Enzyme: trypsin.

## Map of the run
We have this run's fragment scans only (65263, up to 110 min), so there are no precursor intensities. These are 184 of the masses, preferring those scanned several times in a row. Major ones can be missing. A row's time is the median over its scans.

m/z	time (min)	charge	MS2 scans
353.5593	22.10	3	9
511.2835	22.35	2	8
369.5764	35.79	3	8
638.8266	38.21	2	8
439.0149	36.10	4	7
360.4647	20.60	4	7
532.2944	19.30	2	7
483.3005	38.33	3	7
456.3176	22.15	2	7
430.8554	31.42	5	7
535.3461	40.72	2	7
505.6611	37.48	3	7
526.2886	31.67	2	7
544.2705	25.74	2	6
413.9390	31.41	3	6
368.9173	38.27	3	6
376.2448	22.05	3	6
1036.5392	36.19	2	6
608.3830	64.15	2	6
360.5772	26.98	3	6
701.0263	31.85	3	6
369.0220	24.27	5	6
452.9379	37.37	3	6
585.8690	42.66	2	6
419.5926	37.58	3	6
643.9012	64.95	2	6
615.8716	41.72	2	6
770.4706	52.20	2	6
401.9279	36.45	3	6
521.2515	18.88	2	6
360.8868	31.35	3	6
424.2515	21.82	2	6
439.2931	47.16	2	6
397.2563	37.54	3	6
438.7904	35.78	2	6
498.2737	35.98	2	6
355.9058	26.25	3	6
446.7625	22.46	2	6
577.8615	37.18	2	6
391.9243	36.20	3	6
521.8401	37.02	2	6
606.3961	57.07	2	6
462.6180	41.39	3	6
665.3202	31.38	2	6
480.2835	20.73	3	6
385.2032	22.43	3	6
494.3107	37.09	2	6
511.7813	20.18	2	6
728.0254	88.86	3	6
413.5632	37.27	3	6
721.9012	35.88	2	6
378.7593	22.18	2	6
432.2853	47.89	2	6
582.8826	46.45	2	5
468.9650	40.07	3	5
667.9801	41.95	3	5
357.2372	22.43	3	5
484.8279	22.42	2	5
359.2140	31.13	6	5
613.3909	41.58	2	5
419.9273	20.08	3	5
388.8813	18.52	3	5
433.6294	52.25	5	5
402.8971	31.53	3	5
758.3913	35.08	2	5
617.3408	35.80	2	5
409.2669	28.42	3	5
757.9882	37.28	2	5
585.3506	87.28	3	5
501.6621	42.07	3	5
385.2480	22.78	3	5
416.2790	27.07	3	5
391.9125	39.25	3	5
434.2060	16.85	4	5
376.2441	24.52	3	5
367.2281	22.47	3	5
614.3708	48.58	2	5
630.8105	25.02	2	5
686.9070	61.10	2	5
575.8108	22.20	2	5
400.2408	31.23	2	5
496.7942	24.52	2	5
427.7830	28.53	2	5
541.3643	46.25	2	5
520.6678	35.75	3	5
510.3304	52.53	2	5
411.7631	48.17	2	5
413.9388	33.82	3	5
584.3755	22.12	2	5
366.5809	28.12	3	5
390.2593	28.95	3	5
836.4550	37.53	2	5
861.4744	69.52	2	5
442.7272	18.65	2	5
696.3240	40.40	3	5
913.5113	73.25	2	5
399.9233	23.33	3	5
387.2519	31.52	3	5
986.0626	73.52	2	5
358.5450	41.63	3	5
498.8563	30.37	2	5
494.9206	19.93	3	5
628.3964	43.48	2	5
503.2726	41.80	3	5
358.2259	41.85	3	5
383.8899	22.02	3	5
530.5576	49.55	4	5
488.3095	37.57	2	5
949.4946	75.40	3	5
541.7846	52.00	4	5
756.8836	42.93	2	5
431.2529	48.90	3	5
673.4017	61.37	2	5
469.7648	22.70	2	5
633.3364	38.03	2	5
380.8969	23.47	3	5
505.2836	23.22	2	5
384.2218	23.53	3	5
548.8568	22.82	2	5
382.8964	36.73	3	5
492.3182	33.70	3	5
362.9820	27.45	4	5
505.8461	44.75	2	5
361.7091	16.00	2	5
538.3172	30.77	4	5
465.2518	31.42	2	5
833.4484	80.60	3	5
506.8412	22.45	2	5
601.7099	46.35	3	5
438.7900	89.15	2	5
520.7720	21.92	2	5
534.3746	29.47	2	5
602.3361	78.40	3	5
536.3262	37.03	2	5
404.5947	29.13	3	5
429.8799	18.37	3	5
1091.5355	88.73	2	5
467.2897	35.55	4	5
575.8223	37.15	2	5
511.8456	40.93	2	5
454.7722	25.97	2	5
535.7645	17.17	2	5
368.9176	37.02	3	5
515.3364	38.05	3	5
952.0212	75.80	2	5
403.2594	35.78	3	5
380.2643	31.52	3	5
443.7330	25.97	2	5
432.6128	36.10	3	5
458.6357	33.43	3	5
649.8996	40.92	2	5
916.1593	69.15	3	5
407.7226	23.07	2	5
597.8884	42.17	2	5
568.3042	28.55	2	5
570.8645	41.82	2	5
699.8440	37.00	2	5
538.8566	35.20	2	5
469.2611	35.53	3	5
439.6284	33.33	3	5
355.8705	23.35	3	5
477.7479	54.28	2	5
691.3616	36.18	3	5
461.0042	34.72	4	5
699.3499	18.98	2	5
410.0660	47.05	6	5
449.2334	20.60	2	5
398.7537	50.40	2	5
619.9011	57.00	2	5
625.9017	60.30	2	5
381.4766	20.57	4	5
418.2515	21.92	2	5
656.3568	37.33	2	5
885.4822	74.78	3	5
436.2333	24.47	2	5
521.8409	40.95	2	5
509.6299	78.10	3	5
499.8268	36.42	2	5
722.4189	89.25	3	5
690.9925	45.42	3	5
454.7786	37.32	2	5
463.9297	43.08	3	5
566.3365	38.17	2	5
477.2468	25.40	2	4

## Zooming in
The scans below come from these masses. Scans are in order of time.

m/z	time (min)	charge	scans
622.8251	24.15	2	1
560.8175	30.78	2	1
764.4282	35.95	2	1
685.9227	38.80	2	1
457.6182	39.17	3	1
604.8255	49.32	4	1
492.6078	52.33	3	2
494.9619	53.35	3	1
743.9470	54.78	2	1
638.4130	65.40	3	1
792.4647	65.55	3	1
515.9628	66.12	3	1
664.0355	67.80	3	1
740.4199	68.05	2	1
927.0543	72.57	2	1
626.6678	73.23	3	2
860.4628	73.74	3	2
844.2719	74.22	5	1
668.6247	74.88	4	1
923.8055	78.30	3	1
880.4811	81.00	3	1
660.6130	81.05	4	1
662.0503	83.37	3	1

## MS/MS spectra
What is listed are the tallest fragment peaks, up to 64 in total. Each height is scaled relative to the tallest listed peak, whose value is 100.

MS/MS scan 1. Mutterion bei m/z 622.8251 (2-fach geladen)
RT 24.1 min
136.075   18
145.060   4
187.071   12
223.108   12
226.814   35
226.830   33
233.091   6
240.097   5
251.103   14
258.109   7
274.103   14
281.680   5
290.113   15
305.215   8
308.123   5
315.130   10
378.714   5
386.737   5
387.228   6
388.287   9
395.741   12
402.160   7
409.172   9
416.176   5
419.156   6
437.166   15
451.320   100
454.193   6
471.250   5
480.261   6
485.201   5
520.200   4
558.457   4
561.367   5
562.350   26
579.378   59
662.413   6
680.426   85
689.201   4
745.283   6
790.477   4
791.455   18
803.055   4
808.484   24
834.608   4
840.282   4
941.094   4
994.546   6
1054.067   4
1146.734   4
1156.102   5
Proposed sequence: YSGEQTQK(+304.21) 0.99
Ion assignments:
451.32	y1 +K(+304.21)
579.38	y2 +Q
680.43	y3 +T
808.48	y4 +Q
994.55	y6 +GE
251.10	b2 +YS
308.12	b3 +G
437.17	b4 +E
561.37	y2-H2O
562.35	y2-NH3
662.41	y3-H2O
790.48	y4-H2O
791.46	y4-NH3
395.74	y4-H2O^2
233.09	b2-H2O
290.11	b3-H2O
419.16	b4-H2O
223.11	a2
409.17	a4
145.06	SG internal
187.07	GE internal
240.10	EQ-H2O internal
258.11	EQ internal
274.10	SGE internal
315.13	GEQ internal
402.16	SGEQ internal
416.18	GEQT internal
136.08	imm(Y)
305.22	whole tag

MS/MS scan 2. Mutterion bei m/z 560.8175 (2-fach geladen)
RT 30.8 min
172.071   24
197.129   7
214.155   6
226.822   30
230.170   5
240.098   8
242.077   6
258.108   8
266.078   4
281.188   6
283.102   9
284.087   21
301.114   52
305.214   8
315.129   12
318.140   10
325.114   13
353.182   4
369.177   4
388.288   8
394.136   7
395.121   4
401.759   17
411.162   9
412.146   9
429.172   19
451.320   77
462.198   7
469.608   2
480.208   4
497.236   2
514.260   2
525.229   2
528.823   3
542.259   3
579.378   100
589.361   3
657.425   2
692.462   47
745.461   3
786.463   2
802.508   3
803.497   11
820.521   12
Proposed sequence: NGEQIQK(+304.21) 0.98
Ion assignments:
451.32	y1 +K(+304.21)
579.38	y2 +Q
692.46	y3 +I
820.52	y4 +Q
172.07	b2 +NG
301.11	b3 +E
429.17	b4 +Q
542.26	b5 +I
802.51	y4-H2O
803.50	y4-NH3
283.10	b3-H2O
284.09	b3-NH3
411.16	b4-H2O
412.15	b4-NH3
525.23	b5-NH3
514.26	a5
240.10	EQ-H2O internal
258.11	EQ internal
315.13	GEQ internal
305.21	whole tag

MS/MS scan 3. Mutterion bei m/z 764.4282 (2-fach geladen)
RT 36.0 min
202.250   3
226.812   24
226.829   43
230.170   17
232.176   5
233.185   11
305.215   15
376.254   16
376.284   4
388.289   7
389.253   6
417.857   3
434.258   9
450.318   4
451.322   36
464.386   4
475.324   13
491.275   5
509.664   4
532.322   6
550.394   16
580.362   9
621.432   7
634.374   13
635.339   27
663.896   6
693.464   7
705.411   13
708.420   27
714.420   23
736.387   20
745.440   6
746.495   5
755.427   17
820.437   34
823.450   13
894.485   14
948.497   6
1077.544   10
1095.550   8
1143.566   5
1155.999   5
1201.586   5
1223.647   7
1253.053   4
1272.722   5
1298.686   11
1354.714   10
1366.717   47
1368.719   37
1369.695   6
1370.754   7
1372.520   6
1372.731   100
Proposed sequence: (+304.21)-DVSVDGAEK(+304.21) 0.90
Ion assignments:
451.32	y1 +K(+304.21)
580.36	y2 +E
708.42	y4 +GA
823.45	y5 +D
705.41	b4
820.44	b5 +D
948.50	b7 +GA
1077.54	b8 +E
634.37	y3-NH3
755.43	parent-H2O^2
305.22	whole tag

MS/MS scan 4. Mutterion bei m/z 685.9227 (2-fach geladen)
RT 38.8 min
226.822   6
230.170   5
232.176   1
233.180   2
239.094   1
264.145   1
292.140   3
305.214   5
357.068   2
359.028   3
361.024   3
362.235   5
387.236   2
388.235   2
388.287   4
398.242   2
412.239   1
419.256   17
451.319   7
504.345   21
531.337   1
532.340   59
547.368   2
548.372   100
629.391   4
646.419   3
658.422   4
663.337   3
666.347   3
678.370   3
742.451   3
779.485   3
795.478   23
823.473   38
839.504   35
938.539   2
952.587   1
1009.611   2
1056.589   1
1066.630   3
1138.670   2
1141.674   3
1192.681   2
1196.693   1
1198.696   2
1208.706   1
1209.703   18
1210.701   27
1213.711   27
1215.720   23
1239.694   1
Proposed sequence: (+304.21)-GGLPGHPK(+304.21) 0.99
Ion assignments:
451.32	y1 +K(+304.21)
548.37	y2 +P
742.45	y4 +GH
839.50	y5 +P
952.59	y6 +L
1009.61	y7 +G
362.24	b1 +(+304.21)-G
419.26	b2 +G
532.34	b3 +L
629.39	b4 +P
823.47	b6 +GH
412.24	b6^2
504.35	a3
795.48	a6
292.14	PGH internal
305.21	whole tag

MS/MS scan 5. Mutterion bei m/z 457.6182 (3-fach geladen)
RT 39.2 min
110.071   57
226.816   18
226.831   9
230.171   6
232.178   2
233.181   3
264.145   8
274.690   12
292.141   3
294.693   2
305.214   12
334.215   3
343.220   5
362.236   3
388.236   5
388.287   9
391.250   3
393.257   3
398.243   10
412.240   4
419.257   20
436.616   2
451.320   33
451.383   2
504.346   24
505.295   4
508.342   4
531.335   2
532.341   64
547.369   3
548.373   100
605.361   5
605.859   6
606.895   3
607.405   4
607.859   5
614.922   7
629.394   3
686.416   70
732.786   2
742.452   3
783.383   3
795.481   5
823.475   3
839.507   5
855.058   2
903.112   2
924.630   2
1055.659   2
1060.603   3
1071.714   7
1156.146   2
The same neutral mass as scan 4, at another charge and at about the same time. Shared peaks include scan 4's b3, b4, b6, b6^2, y1, y2, y4 and y5.
Proposed sequence: (+304.21)-GGLPGHPK(+304.21) 0.99
Ion assignments:
451.32	y1 +K(+304.21)
548.37	y2 +P
274.69	y2^2
343.22	y3^2 +H
742.45	y4 +G
839.51	y5 +P
362.24	b1 +(+304.21)-G
419.26	b2 +G
532.34	b3 +L
629.39	b4 +P
686.42	b5 +G
823.48	b6 +H
412.24	b6^2
504.35	a3
795.48	a6
292.14	PGH internal
110.07	imm(H)
305.21	whole tag

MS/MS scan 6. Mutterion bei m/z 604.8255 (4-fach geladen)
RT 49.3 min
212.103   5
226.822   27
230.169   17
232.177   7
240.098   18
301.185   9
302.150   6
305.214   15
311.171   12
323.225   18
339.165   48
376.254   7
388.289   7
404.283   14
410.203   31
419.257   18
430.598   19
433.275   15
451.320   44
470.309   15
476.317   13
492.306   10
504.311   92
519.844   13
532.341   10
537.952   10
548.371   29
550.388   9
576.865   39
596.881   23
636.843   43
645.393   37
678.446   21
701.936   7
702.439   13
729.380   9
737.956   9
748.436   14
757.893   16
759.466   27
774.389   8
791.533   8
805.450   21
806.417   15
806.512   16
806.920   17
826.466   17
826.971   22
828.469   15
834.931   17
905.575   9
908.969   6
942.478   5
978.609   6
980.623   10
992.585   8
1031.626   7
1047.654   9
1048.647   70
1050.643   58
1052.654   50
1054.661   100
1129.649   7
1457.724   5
Proposed sequence: (+304.21)-AGAPFGPGANPMHGRDQK(+304.21) 0.99
Ion assignments:
451.32	y1 +K(+304.21)
636.84	y8^2
729.38	y10^2 +AN
757.89	y11^2 +G
806.42	y12^2 +P
537.95	y12^3
834.93	y13^2 +G
376.25	b1 +(+304.21)-A
433.28	b2 +G
504.31	b3 +A
748.44	b5 +PF
805.45	b6 +G
476.32	a3
212.10	GPG internal
302.15	PFG internal
305.21	whole tag
806.92	y12^2 isotope

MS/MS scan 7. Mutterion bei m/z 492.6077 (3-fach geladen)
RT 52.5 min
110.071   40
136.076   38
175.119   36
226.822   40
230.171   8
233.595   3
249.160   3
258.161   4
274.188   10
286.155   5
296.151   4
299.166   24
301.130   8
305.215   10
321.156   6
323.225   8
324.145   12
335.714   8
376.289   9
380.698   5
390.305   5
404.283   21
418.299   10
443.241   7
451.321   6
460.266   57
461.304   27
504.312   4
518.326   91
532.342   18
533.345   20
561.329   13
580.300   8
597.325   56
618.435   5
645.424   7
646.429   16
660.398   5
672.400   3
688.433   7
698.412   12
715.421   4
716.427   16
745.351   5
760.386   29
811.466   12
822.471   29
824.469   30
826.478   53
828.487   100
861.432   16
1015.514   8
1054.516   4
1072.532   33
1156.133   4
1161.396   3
Proposed sequence: (+304.21)-VGGPTYHWVR 0.99
Ion assignments:
175.12	y1 +R
274.19	y2 +V
460.27	y3 +W
597.33	y4 +H
299.17	y4^2
760.39	y5 +Y
380.70	y5^2
861.43	y6 +T
1015.51	y8 +GP
1072.53	y9 +G
404.28	b1 +(+304.21)-V
461.30	b2 +G
518.33	b3 +G
716.43	b5 +PT
443.24	y3-NH3
580.30	y4-NH3
1054.52	y9-H2O
698.41	b5-H2O
376.29	a1
688.43	a5
258.16	WV-CO internal
286.16	WV internal
296.15	HW-CO internal
301.13	YH internal
324.15	HW internal
110.07	imm(H)
136.08	imm(Y)
305.22	whole tag

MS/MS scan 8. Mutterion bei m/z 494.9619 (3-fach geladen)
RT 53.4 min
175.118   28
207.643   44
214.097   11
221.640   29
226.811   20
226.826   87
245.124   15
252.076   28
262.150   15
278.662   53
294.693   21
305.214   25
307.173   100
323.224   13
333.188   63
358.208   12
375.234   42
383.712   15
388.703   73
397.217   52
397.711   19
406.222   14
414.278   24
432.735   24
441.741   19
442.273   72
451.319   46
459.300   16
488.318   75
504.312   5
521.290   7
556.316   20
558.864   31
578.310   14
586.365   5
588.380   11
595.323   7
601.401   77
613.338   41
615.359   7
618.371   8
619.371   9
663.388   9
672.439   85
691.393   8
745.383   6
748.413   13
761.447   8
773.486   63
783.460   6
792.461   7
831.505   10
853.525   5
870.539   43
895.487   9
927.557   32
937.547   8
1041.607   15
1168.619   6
Proposed sequence: (+304.21)-HNGPTALILSR 0.99
Ion assignments:
175.12	y1 +R
262.15	y2 +S
375.23	y3 +L
488.32	y4 +I
601.40	y5 +L
672.44	y6 +A
773.49	y7 +T
870.54	y8 +P
927.56	y9 +G
1041.61	y10 +N
442.27	b1 +(+304.21)-H
221.64	b1^2
556.32	b2 +N
278.66	b2^2
613.34	b3 +G
307.17	b3^2
406.22	b5^2 +PT
441.74	b6^2 +A
245.12	y2-NH3
358.21	y3-NH3
595.32	b3-H2O
397.22	b5-H2O^2
397.71	b5-NH3^2
432.74	b6-H2O^2
414.28	a1
305.21	whole tag

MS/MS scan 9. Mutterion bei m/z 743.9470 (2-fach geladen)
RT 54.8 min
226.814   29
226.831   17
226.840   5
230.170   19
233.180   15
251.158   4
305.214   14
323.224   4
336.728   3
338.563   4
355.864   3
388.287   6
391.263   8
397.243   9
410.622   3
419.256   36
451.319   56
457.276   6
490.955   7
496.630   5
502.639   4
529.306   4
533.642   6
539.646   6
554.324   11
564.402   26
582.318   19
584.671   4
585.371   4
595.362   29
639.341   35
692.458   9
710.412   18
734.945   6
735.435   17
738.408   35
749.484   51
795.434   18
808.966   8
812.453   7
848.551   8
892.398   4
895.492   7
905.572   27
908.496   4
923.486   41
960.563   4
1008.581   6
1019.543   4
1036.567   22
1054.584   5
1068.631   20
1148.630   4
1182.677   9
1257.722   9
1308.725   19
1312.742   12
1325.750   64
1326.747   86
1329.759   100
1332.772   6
Proposed sequence: (+304.21)-NYGVGQIK(+304.21) 0.99
Ion assignments:
451.32	y1 +K(+304.21)
564.40	y2 +I
692.46	y3 +Q
749.48	y4 +G
848.55	y5 +V
905.57	y6 +G
1068.63	y7 +Y
419.26	b1 +(+304.21)-N
582.32	b2 +Y
639.34	b3 +G
738.41	b4 +V
795.43	b5 +G
923.49	b6 +Q
1036.57	b7 +I
1019.54	b7-NH3
391.26	a1
554.32	a2
710.41	a4
895.49	a6
1008.58	a7
734.95	parent-H2O^2
735.44	parent-NH3^2
305.21	whole tag

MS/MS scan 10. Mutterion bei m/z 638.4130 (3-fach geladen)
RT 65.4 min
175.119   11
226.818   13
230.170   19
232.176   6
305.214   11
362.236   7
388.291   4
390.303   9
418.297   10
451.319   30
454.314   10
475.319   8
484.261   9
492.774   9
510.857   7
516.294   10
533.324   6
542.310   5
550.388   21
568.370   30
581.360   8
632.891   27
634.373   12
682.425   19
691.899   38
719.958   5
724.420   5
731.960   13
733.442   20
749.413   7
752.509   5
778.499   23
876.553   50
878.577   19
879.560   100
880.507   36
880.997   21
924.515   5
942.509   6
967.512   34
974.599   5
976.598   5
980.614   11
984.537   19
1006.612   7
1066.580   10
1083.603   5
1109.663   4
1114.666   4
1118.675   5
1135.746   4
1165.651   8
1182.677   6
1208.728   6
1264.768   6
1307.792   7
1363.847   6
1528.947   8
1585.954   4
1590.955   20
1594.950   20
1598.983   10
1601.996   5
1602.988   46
Proposed sequence: (+304.21)-GIK(+304.21)IDEVVK(+304.21) 0.99
Ion assignments:
451.32	y1 +K(+304.21)
550.39	y2 +V
778.50	y4 +EV
1006.61	y6 +ID
719.96	y7^2 +K(+304.21)
362.24	b1 +(+304.21)-G
475.32	b2 +I
454.31	b3^2 +K(+304.21)
510.86	b4^2 +I
568.37	b5^2 +D
1264.77	b6 +E
632.89	b6^2
1363.85	b7 +V
682.43	b7^2
731.96	b8^2 +V
305.21	whole tag
Probably co-isolated: (+304.21)-LDTVVVPTNRPMIR, charge 3, m/z 639.04; its peaks: y1 175.12, y4 516.29, b2 533.32, b3 634.37, b4 733.44, y8 984.54, y9 1083.60, y10 1182.68

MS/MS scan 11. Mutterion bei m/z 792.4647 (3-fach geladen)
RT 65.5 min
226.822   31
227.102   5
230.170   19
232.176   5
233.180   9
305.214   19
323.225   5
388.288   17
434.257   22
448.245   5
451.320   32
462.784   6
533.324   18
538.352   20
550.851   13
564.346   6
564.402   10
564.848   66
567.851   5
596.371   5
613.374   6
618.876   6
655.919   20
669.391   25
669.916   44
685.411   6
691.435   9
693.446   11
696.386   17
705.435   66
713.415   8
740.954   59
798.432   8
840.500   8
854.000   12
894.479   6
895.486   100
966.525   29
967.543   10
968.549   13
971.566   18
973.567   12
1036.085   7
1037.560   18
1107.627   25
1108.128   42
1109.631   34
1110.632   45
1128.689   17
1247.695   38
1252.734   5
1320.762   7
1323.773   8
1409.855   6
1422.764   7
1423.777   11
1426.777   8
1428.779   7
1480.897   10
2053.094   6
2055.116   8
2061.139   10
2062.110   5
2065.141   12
Proposed sequence: (+304.21)-EVYK(+304.21)PLAAPEMSK(+304.21) 0.99
Ion assignments:
451.32	y1 +K(+304.21)
538.35	y2 +S
669.39	y3 +M
798.43	y4 +E
895.49	y5 +P
448.25	y5^2
966.53	y6 +A
1037.56	y7 +A
1247.70	y9 +PL
840.50	y10^2 +K(+304.21)
971.57	y12^2 +VY
434.26	b1 +(+304.21)-E
533.32	b2 +V
696.39	b3 +Y
1128.69	b4 +K(+304.21)
564.85	b4^2
613.37	b5^2 +P
669.92	b6^2 +L
1409.86	b7 +A
705.44	b7^2
1480.90	b8 +A
740.95	b8^2
854.00	b10^2 +PE
227.10	PE internal
596.37	YK(+304.21) internal
305.21	whole tag

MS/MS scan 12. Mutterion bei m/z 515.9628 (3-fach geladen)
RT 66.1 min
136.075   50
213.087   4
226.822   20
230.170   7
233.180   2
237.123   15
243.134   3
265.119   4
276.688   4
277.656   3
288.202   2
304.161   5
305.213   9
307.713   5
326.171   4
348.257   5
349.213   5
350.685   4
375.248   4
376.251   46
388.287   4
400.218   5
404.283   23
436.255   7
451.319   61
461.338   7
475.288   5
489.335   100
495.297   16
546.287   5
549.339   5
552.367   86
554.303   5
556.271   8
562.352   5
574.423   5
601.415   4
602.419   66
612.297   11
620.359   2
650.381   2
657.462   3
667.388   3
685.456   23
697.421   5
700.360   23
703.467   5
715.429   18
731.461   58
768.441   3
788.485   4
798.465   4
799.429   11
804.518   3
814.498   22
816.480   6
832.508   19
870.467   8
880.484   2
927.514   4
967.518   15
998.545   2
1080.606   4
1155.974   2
Proposed sequence: (+304.21)-MITQTLHELR 0.90
Ion assignments:
288.20	y2 +LR
554.30	y4 +HE
277.66	y4^2
667.39	y5 +L
768.44	y6 +T
436.26	b1 +(+304.21)-M
549.34	b2 +I
650.38	b3 +T
400.22	y3-NH3
305.21	whole tag
Probably co-isolated: (+304.21)-AILETYTK(+304.21), charge 3, m/z 516.32; its peaks: y1 451.32, b2 489.34, y2 552.37, b3 602.42, y3 715.43, b4 731.46, y4 816.48, b5 832.51

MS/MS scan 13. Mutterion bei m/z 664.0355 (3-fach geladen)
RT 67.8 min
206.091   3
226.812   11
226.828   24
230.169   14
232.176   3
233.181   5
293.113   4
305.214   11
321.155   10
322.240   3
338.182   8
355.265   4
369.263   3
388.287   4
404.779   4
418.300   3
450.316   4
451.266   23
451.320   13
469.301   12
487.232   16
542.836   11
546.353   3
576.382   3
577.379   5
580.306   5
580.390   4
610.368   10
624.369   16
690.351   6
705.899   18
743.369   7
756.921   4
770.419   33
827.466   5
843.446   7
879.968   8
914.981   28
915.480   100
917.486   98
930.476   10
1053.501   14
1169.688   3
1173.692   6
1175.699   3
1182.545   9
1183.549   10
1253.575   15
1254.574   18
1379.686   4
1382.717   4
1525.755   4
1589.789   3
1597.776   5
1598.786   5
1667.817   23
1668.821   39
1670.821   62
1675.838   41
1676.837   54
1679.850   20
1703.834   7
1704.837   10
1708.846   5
Proposed sequence: (+304.21)-K(+304.21)AEFYYEIYR 0.99
Ion assignments:
338.18	y2 +YR
451.27	y3 +I
580.31	y4 +E
743.37	y5 +Y
1053.50	y7 +FY
1182.55	y8 +E
1253.58	y9 +A
369.26	b1^2 +(+304.21)-K(+304.21)
404.78	b2^2 +A
469.30	b3^2 +E
542.84	b4^2 +F
624.37	b5^2 +Y
705.90	b6^2 +Y
770.42	b7^2 +E
321.16	y2-NH3
305.21	whole tag
1183.55	y8 isotope
1254.57	y9 isotope

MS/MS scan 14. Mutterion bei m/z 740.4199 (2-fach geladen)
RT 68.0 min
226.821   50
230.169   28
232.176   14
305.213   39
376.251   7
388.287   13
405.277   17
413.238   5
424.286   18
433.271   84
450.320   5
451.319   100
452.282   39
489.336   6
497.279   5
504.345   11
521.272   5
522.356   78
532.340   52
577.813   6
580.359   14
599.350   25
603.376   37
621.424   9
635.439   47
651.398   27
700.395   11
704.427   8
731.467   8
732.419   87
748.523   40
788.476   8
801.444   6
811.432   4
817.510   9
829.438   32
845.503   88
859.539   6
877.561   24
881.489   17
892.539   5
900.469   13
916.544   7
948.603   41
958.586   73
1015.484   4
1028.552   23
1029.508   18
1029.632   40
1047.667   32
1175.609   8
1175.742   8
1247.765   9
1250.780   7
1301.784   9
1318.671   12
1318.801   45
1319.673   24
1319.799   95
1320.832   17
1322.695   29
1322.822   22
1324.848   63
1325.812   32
Proposed sequence: (+304.21)-FFTEAEK(+304.21) 0.99
Ion assignments:
451.32	y1 +K(+304.21)
580.36	y2 +E
651.40	y3 +A
881.49	y5 +TE
1028.55	y6 +F
452.28	b1 +(+304.21)-F
599.35	b2 +F
700.40	b3 +T
829.44	b4 +E
900.47	b5 +A
1029.51	b6 +E
811.43	b4-H2O
424.29	a1
801.44	a4
305.21	whole tag

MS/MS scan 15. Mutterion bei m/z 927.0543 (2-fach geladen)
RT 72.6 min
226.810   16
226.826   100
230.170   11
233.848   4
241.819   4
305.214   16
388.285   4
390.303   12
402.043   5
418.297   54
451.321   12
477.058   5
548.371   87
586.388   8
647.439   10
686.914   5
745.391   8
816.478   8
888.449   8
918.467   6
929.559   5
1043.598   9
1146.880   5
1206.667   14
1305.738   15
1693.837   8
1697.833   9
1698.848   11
Proposed sequence: (+304.21)-LPAETINYVPK(+304.21) 0.99
Ion assignments:
451.32	y1 +K(+304.21)
548.37	y2 +P
647.44	y3 +V
418.30	b1 +(+304.21)-L
586.39	b3 +PA
816.48	b5 +ET
929.56	b6 +I
1043.60	b7 +N
1206.67	b8 +Y
1305.74	b9 +V
390.30	a1
305.21	whole tag

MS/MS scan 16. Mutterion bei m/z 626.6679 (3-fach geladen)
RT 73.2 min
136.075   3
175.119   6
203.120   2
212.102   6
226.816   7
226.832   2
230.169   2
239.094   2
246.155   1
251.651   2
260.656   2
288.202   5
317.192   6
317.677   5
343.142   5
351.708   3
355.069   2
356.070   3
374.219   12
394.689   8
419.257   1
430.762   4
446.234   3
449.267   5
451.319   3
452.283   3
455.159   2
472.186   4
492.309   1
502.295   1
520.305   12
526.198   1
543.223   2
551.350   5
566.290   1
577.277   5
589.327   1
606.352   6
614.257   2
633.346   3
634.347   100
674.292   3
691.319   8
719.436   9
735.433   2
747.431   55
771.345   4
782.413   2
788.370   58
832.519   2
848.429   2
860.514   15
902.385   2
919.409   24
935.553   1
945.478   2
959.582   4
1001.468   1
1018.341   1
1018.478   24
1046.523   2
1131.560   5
Proposed sequence: (+304.21)-GSANILVMPNMEAAR 0.99
Ion assignments:
175.12	y1 +R
246.16	y2 +A
317.19	y3 +A
446.23	y4 +E
577.28	y5 +M
691.32	y6 +N
788.37	y7 +P
394.69	y7^2
919.41	y8 +M
1018.48	y9 +V
1131.56	y10 +L
566.29	y10^2
449.27	b2 +(+304.21)-GS
520.31	b3 +A
634.35	b4 +N
747.43	b5 +I
860.51	b6 +L
959.58	b7 +V
674.29	y6-NH3
771.35	y7-NH3
902.39	y8-NH3
502.30	b3-H2O
492.31	a3
606.35	a4
719.44	a5
832.52	a6
212.10	PN internal
343.14	MPN internal
472.19	PNME internal
543.22	PNMEA internal
614.26	PNMEAA internal

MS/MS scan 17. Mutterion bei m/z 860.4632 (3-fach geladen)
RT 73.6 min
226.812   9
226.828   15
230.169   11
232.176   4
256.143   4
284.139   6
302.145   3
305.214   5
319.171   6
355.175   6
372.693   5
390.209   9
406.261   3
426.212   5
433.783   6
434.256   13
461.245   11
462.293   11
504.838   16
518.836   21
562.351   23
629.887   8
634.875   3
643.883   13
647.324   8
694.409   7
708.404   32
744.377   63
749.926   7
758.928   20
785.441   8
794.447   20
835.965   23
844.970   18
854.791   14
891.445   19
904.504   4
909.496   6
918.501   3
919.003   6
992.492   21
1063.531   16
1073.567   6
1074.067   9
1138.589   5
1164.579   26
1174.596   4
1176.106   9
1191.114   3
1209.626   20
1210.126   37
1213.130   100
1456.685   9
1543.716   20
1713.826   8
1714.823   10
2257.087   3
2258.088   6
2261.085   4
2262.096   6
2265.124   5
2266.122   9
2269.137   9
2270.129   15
Proposed sequence: (+304.21)-EK(+304.21)GISYETATFPWAASGR 0.99
Ion assignments:
319.17	y3 +SGR
390.21	y4 +A
461.25	y5 +A
647.32	y6 +W
744.38	y7 +P
372.69	y7^2
891.45	y8 +F
992.49	y9 +T
1063.53	y10 +A
1164.58	y11 +T
1456.69	y13 +YE
1543.72	y14 +S
1713.83	y16 +GI
1073.57	y17^2 +K(+304.21)
434.26	b1 +(+304.21)-E
433.78	b2^2 +K(+304.21)
462.29	b3^2 +G
518.84	b4^2 +I
562.35	b5^2 +S
643.88	b6^2 +Y
708.40	b7^2 +E
758.93	b8^2 +T
794.45	b9^2 +A
844.97	b10^2 +T
918.50	b11^2 +F
302.15	y3-NH3
634.88	b6-H2O^2
749.93	b8-H2O^2
785.44	b9-H2O^2
835.97	b10-H2O^2
909.50	b11-H2O^2
406.26	a1
854.79	parent-NH3^3
256.14	PW-CO internal
284.14	PW internal
355.18	PWA internal
426.21	PWAA internal
305.21	whole tag
919.00	b11^2 isotope
1074.07	y17^2 isotope
1714.82	y16 isotope

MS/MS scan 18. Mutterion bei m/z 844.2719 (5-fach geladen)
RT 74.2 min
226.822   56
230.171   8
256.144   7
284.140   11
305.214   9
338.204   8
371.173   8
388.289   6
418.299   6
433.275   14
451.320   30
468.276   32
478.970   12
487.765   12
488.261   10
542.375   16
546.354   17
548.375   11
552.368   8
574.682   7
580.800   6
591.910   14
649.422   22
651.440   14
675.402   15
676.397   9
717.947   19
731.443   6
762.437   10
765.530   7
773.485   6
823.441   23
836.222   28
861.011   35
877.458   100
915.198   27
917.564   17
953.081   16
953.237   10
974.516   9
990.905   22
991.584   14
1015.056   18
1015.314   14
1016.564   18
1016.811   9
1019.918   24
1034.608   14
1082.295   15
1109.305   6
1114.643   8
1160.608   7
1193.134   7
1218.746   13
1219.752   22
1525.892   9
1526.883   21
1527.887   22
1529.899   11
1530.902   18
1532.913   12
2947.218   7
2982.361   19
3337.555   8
Proposed sequence: (+304.21)-QLESDPWSNIENK(+304.21)YAIGTQHDVK(+304.21)VTK(+304.21) 0.99
Ion assignments:
451.32	y1 +K(+304.21)
552.37	y2 +T
651.44	y3 +V
542.38	y4^2 +K(+304.21)
591.91	y5^2 +V
649.42	y6^2 +D
717.95	y7^2 +H
478.97	y7^3
861.01	y10^2 +GTQ
917.56	y11^2 +I
953.08	y12^2 +A
1034.61	y13^2 +Y
915.20	y16^3 +ENK(+304.21)
990.91	y18^3 +NI
1019.92	y19^3 +S
433.28	b1 +(+304.21)-Q
546.35	b2 +L
675.40	b3 +E
762.44	b4 +S
877.46	b5 +D
974.52	b6 +P
1160.61	b7 +W
256.14	PW-CO internal
284.14	PW internal
371.17	PWS internal
676.40	ENK(+304.21) internal
305.21	whole tag

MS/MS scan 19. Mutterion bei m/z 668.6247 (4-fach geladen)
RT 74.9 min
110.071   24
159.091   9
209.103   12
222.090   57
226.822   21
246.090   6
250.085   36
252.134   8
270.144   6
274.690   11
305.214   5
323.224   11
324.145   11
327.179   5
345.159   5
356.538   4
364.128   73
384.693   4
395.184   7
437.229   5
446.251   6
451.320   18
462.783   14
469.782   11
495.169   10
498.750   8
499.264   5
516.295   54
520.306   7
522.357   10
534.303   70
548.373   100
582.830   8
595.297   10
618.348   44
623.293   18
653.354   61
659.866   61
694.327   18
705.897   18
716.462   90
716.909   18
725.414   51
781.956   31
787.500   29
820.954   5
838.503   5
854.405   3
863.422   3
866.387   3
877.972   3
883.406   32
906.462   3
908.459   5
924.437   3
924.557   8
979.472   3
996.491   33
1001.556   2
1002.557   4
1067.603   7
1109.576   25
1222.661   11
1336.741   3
Proposed sequence: no confident match

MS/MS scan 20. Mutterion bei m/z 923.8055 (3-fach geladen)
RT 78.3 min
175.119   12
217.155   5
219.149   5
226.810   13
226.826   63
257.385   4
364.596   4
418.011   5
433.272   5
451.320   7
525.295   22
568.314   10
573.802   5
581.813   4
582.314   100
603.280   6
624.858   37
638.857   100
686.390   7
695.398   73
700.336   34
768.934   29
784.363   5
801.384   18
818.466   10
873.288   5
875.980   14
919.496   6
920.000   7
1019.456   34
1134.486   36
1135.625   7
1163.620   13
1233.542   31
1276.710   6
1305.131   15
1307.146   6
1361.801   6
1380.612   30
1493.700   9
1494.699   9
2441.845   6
Proposed sequence: (+304.21)-RAGNFAQNLIFVDSMTPANQDR 0.99
Ion assignments:
175.12	y1 +R
603.28	y5
700.34	y6 +P
801.38	y7 +T
1019.46	y9 +SM
1134.49	y10 +D
1233.54	y11 +V
1380.61	y12 +F
1493.70	y13 +I
525.30	b7^2
1163.62	b8 +N
582.31	b8^2
1276.71	b9 +L
638.86	b9^2
695.40	b10^2 +I
768.93	b11^2 +F
818.47	b12^2 +V
875.98	b13^2 +D
919.50	b14^2 +S
784.36	y7-NH3
686.39	b4-NH3
573.80	b8-NH3^2
1135.63	a8
920.00	b14^2 isotope
1494.70	y13 isotope

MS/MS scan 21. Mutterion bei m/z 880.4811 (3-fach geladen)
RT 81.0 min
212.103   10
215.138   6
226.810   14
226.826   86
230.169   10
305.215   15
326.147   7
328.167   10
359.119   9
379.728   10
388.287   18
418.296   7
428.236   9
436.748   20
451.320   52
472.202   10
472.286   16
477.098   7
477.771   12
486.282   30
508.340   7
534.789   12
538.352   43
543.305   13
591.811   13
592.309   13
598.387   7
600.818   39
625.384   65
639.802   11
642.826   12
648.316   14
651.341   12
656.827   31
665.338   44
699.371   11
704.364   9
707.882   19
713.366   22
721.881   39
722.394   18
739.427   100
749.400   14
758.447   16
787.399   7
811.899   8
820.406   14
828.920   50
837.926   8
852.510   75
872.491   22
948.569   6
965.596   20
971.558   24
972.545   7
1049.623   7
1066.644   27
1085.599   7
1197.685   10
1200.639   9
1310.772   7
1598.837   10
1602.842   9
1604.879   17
Proposed sequence: PNNK(+304.21)NVNDELMTLLNSSK(+304.21) 0.99
Ion assignments:
451.32	y1 +K(+304.21)
538.35	y2 +S
625.38	y3 +S
739.43	y4 +N
852.51	y5 +L
965.60	y6 +L
1066.64	y7 +T
1197.69	y8 +M
1310.77	y9 +L
212.10	b2 +PN
326.15	b3 +N
758.45	b4 +K(+304.21)
379.73	b4^2
872.49	b5 +N
436.75	b5^2
971.56	b6 +V
486.28	b6^2
1085.60	b7 +N
543.31	b7^2
1200.64	b8 +D
600.82	b8^2
665.34	b9^2 +E
721.88	b10^2 +L
787.40	b11^2 +M
837.93	b12^2 +T
722.39	y4-NH3
948.57	y6-NH3
1049.62	y7-NH3
428.24	b5-NH3^2
477.77	b6-NH3^2
534.79	b7-NH3^2
591.81	b8-H2O^2
592.31	b8-NH3^2
656.83	b9-NH3^2
713.37	b10-NH3^2
828.92	b12-H2O^2
215.14	TL internal
359.12	NDE internal
472.20	NDEL internal
305.22	whole tag

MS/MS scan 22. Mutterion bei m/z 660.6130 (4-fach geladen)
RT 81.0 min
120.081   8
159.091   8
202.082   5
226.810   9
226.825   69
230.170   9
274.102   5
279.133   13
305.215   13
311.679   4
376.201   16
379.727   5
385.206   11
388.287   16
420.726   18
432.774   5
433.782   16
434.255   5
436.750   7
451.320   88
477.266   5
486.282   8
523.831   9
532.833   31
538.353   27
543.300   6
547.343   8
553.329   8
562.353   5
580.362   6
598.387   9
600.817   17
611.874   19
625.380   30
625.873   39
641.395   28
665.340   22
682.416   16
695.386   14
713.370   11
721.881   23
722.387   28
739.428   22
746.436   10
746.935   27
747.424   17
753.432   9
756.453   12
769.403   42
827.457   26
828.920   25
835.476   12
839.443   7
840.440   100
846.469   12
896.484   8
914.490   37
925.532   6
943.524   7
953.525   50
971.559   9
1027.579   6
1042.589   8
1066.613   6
Same neutral mass as scan 21, at another charge and at about the same time. Shared peaks include scan 21's b7^2, b8^2, b9^2, b10^2, y1, y2, y3 and y4.
Proposed sequence: PNNK(+304.21)NVNDELMTLLNSSK(+304.21) 0.99
Ion assignments:
451.32	y1 +K(+304.21)
538.35	y2 +S
625.38	y3 +S
739.43	y4 +N
379.73	b4^2
436.75	b5^2 +N
971.56	b6 +V
486.28	b6^2
543.30	b7^2 +N
600.82	b8^2 +D
665.34	b9^2 +E
721.88	b10^2 +L
835.48	y5-NH3
769.40	y11-NH3^2
713.37	b10-NH3^2
828.92	b12-H2O^2
305.22	whole tag
722.39	b10^2 isotope

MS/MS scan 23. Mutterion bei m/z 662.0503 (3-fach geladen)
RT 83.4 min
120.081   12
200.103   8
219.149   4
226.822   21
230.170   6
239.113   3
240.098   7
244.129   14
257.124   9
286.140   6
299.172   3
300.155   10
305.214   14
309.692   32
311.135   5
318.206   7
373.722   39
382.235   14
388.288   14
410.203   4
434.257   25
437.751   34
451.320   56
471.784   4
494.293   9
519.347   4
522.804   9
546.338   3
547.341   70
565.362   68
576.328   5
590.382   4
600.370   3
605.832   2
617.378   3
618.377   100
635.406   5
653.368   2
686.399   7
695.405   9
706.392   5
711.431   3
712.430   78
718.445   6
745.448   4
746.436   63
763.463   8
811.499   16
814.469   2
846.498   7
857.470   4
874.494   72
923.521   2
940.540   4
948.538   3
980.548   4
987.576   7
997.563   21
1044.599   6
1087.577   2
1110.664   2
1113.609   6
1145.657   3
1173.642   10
Proposed sequence: (+304.21)-ELAQQIGEVFNK(+304.21) 0.99
Ion assignments:
451.32	y1 +K(+304.21)
565.36	y2 +N
712.43	y3 +F
811.50	y4 +V
940.54	y5 +E
997.56	y6 +G
434.26	b1 +(+304.21)-E
547.34	b2 +L
618.38	b3 +A
746.44	b4 +Q
874.49	b5 +Q
987.58	b6 +I
1044.60	b7 +G
1173.64	b8 +E
695.41	y3-NH3
923.52	y5-NH3
600.37	b3-H2O
857.47	b5-NH3
519.35	a2
590.38	a3
718.45	a4
846.50	a5
200.10	AQ internal
257.12	QQ internal
286.14	GEV internal
299.17	QIG internal
300.16	IGE internal
120.08	imm(F)
305.21	whole tag

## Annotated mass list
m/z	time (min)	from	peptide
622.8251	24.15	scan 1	YSGEQTQK(+304.21)
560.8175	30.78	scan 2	NGEQIQK(+304.21)
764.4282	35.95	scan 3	(+304.21)-DVSVDGAEK(+304.21)
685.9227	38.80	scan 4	(+304.21)-GGLPGHPK(+304.21)
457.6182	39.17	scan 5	(+304.21)-GGLPGHPK(+304.21)
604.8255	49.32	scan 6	(+304.21)-AGAPFGPGANPMHGRDQK(+304.21)
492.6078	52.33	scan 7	(+304.21)-VGGPTYHWVR
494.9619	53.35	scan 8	(+304.21)-HNGPTALILSR
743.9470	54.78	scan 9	(+304.21)-NYGVGQIK(+304.21)
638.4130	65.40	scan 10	(+304.21)-GIK(+304.21)IDEVVK(+304.21)
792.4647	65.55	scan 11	(+304.21)-EVYK(+304.21)PLAAPEMSK(+304.21)
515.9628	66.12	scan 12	(+304.21)-MITQTLHELR
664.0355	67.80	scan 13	(+304.21)-K(+304.21)AEFYYEIYR
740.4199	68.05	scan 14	(+304.21)-FFTEAEK(+304.21)
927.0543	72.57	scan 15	(+304.21)-LPAETINYVPK(+304.21)
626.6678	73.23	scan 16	(+304.21)-GSANILVMPNMEAAR
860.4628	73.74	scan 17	(+304.21)-EK(+304.21)GISYETATFPWAASGR
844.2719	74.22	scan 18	(+304.21)-QLESDPWSNIENK(+304.21)YAIGTQHDVK(+304.21)VTK(+304.21)
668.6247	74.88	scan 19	unlabelled
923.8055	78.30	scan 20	(+304.21)-RAGNFAQNLIFVDSMTPANQDR
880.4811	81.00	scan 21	PNNK(+304.21)NVNDELMTLLNSSK(+304.21)
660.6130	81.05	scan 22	PNNK(+304.21)NVNDELMTLLNSSK(+304.21)
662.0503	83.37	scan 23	(+304.21)-ELAQQIGEVFNK(+304.21)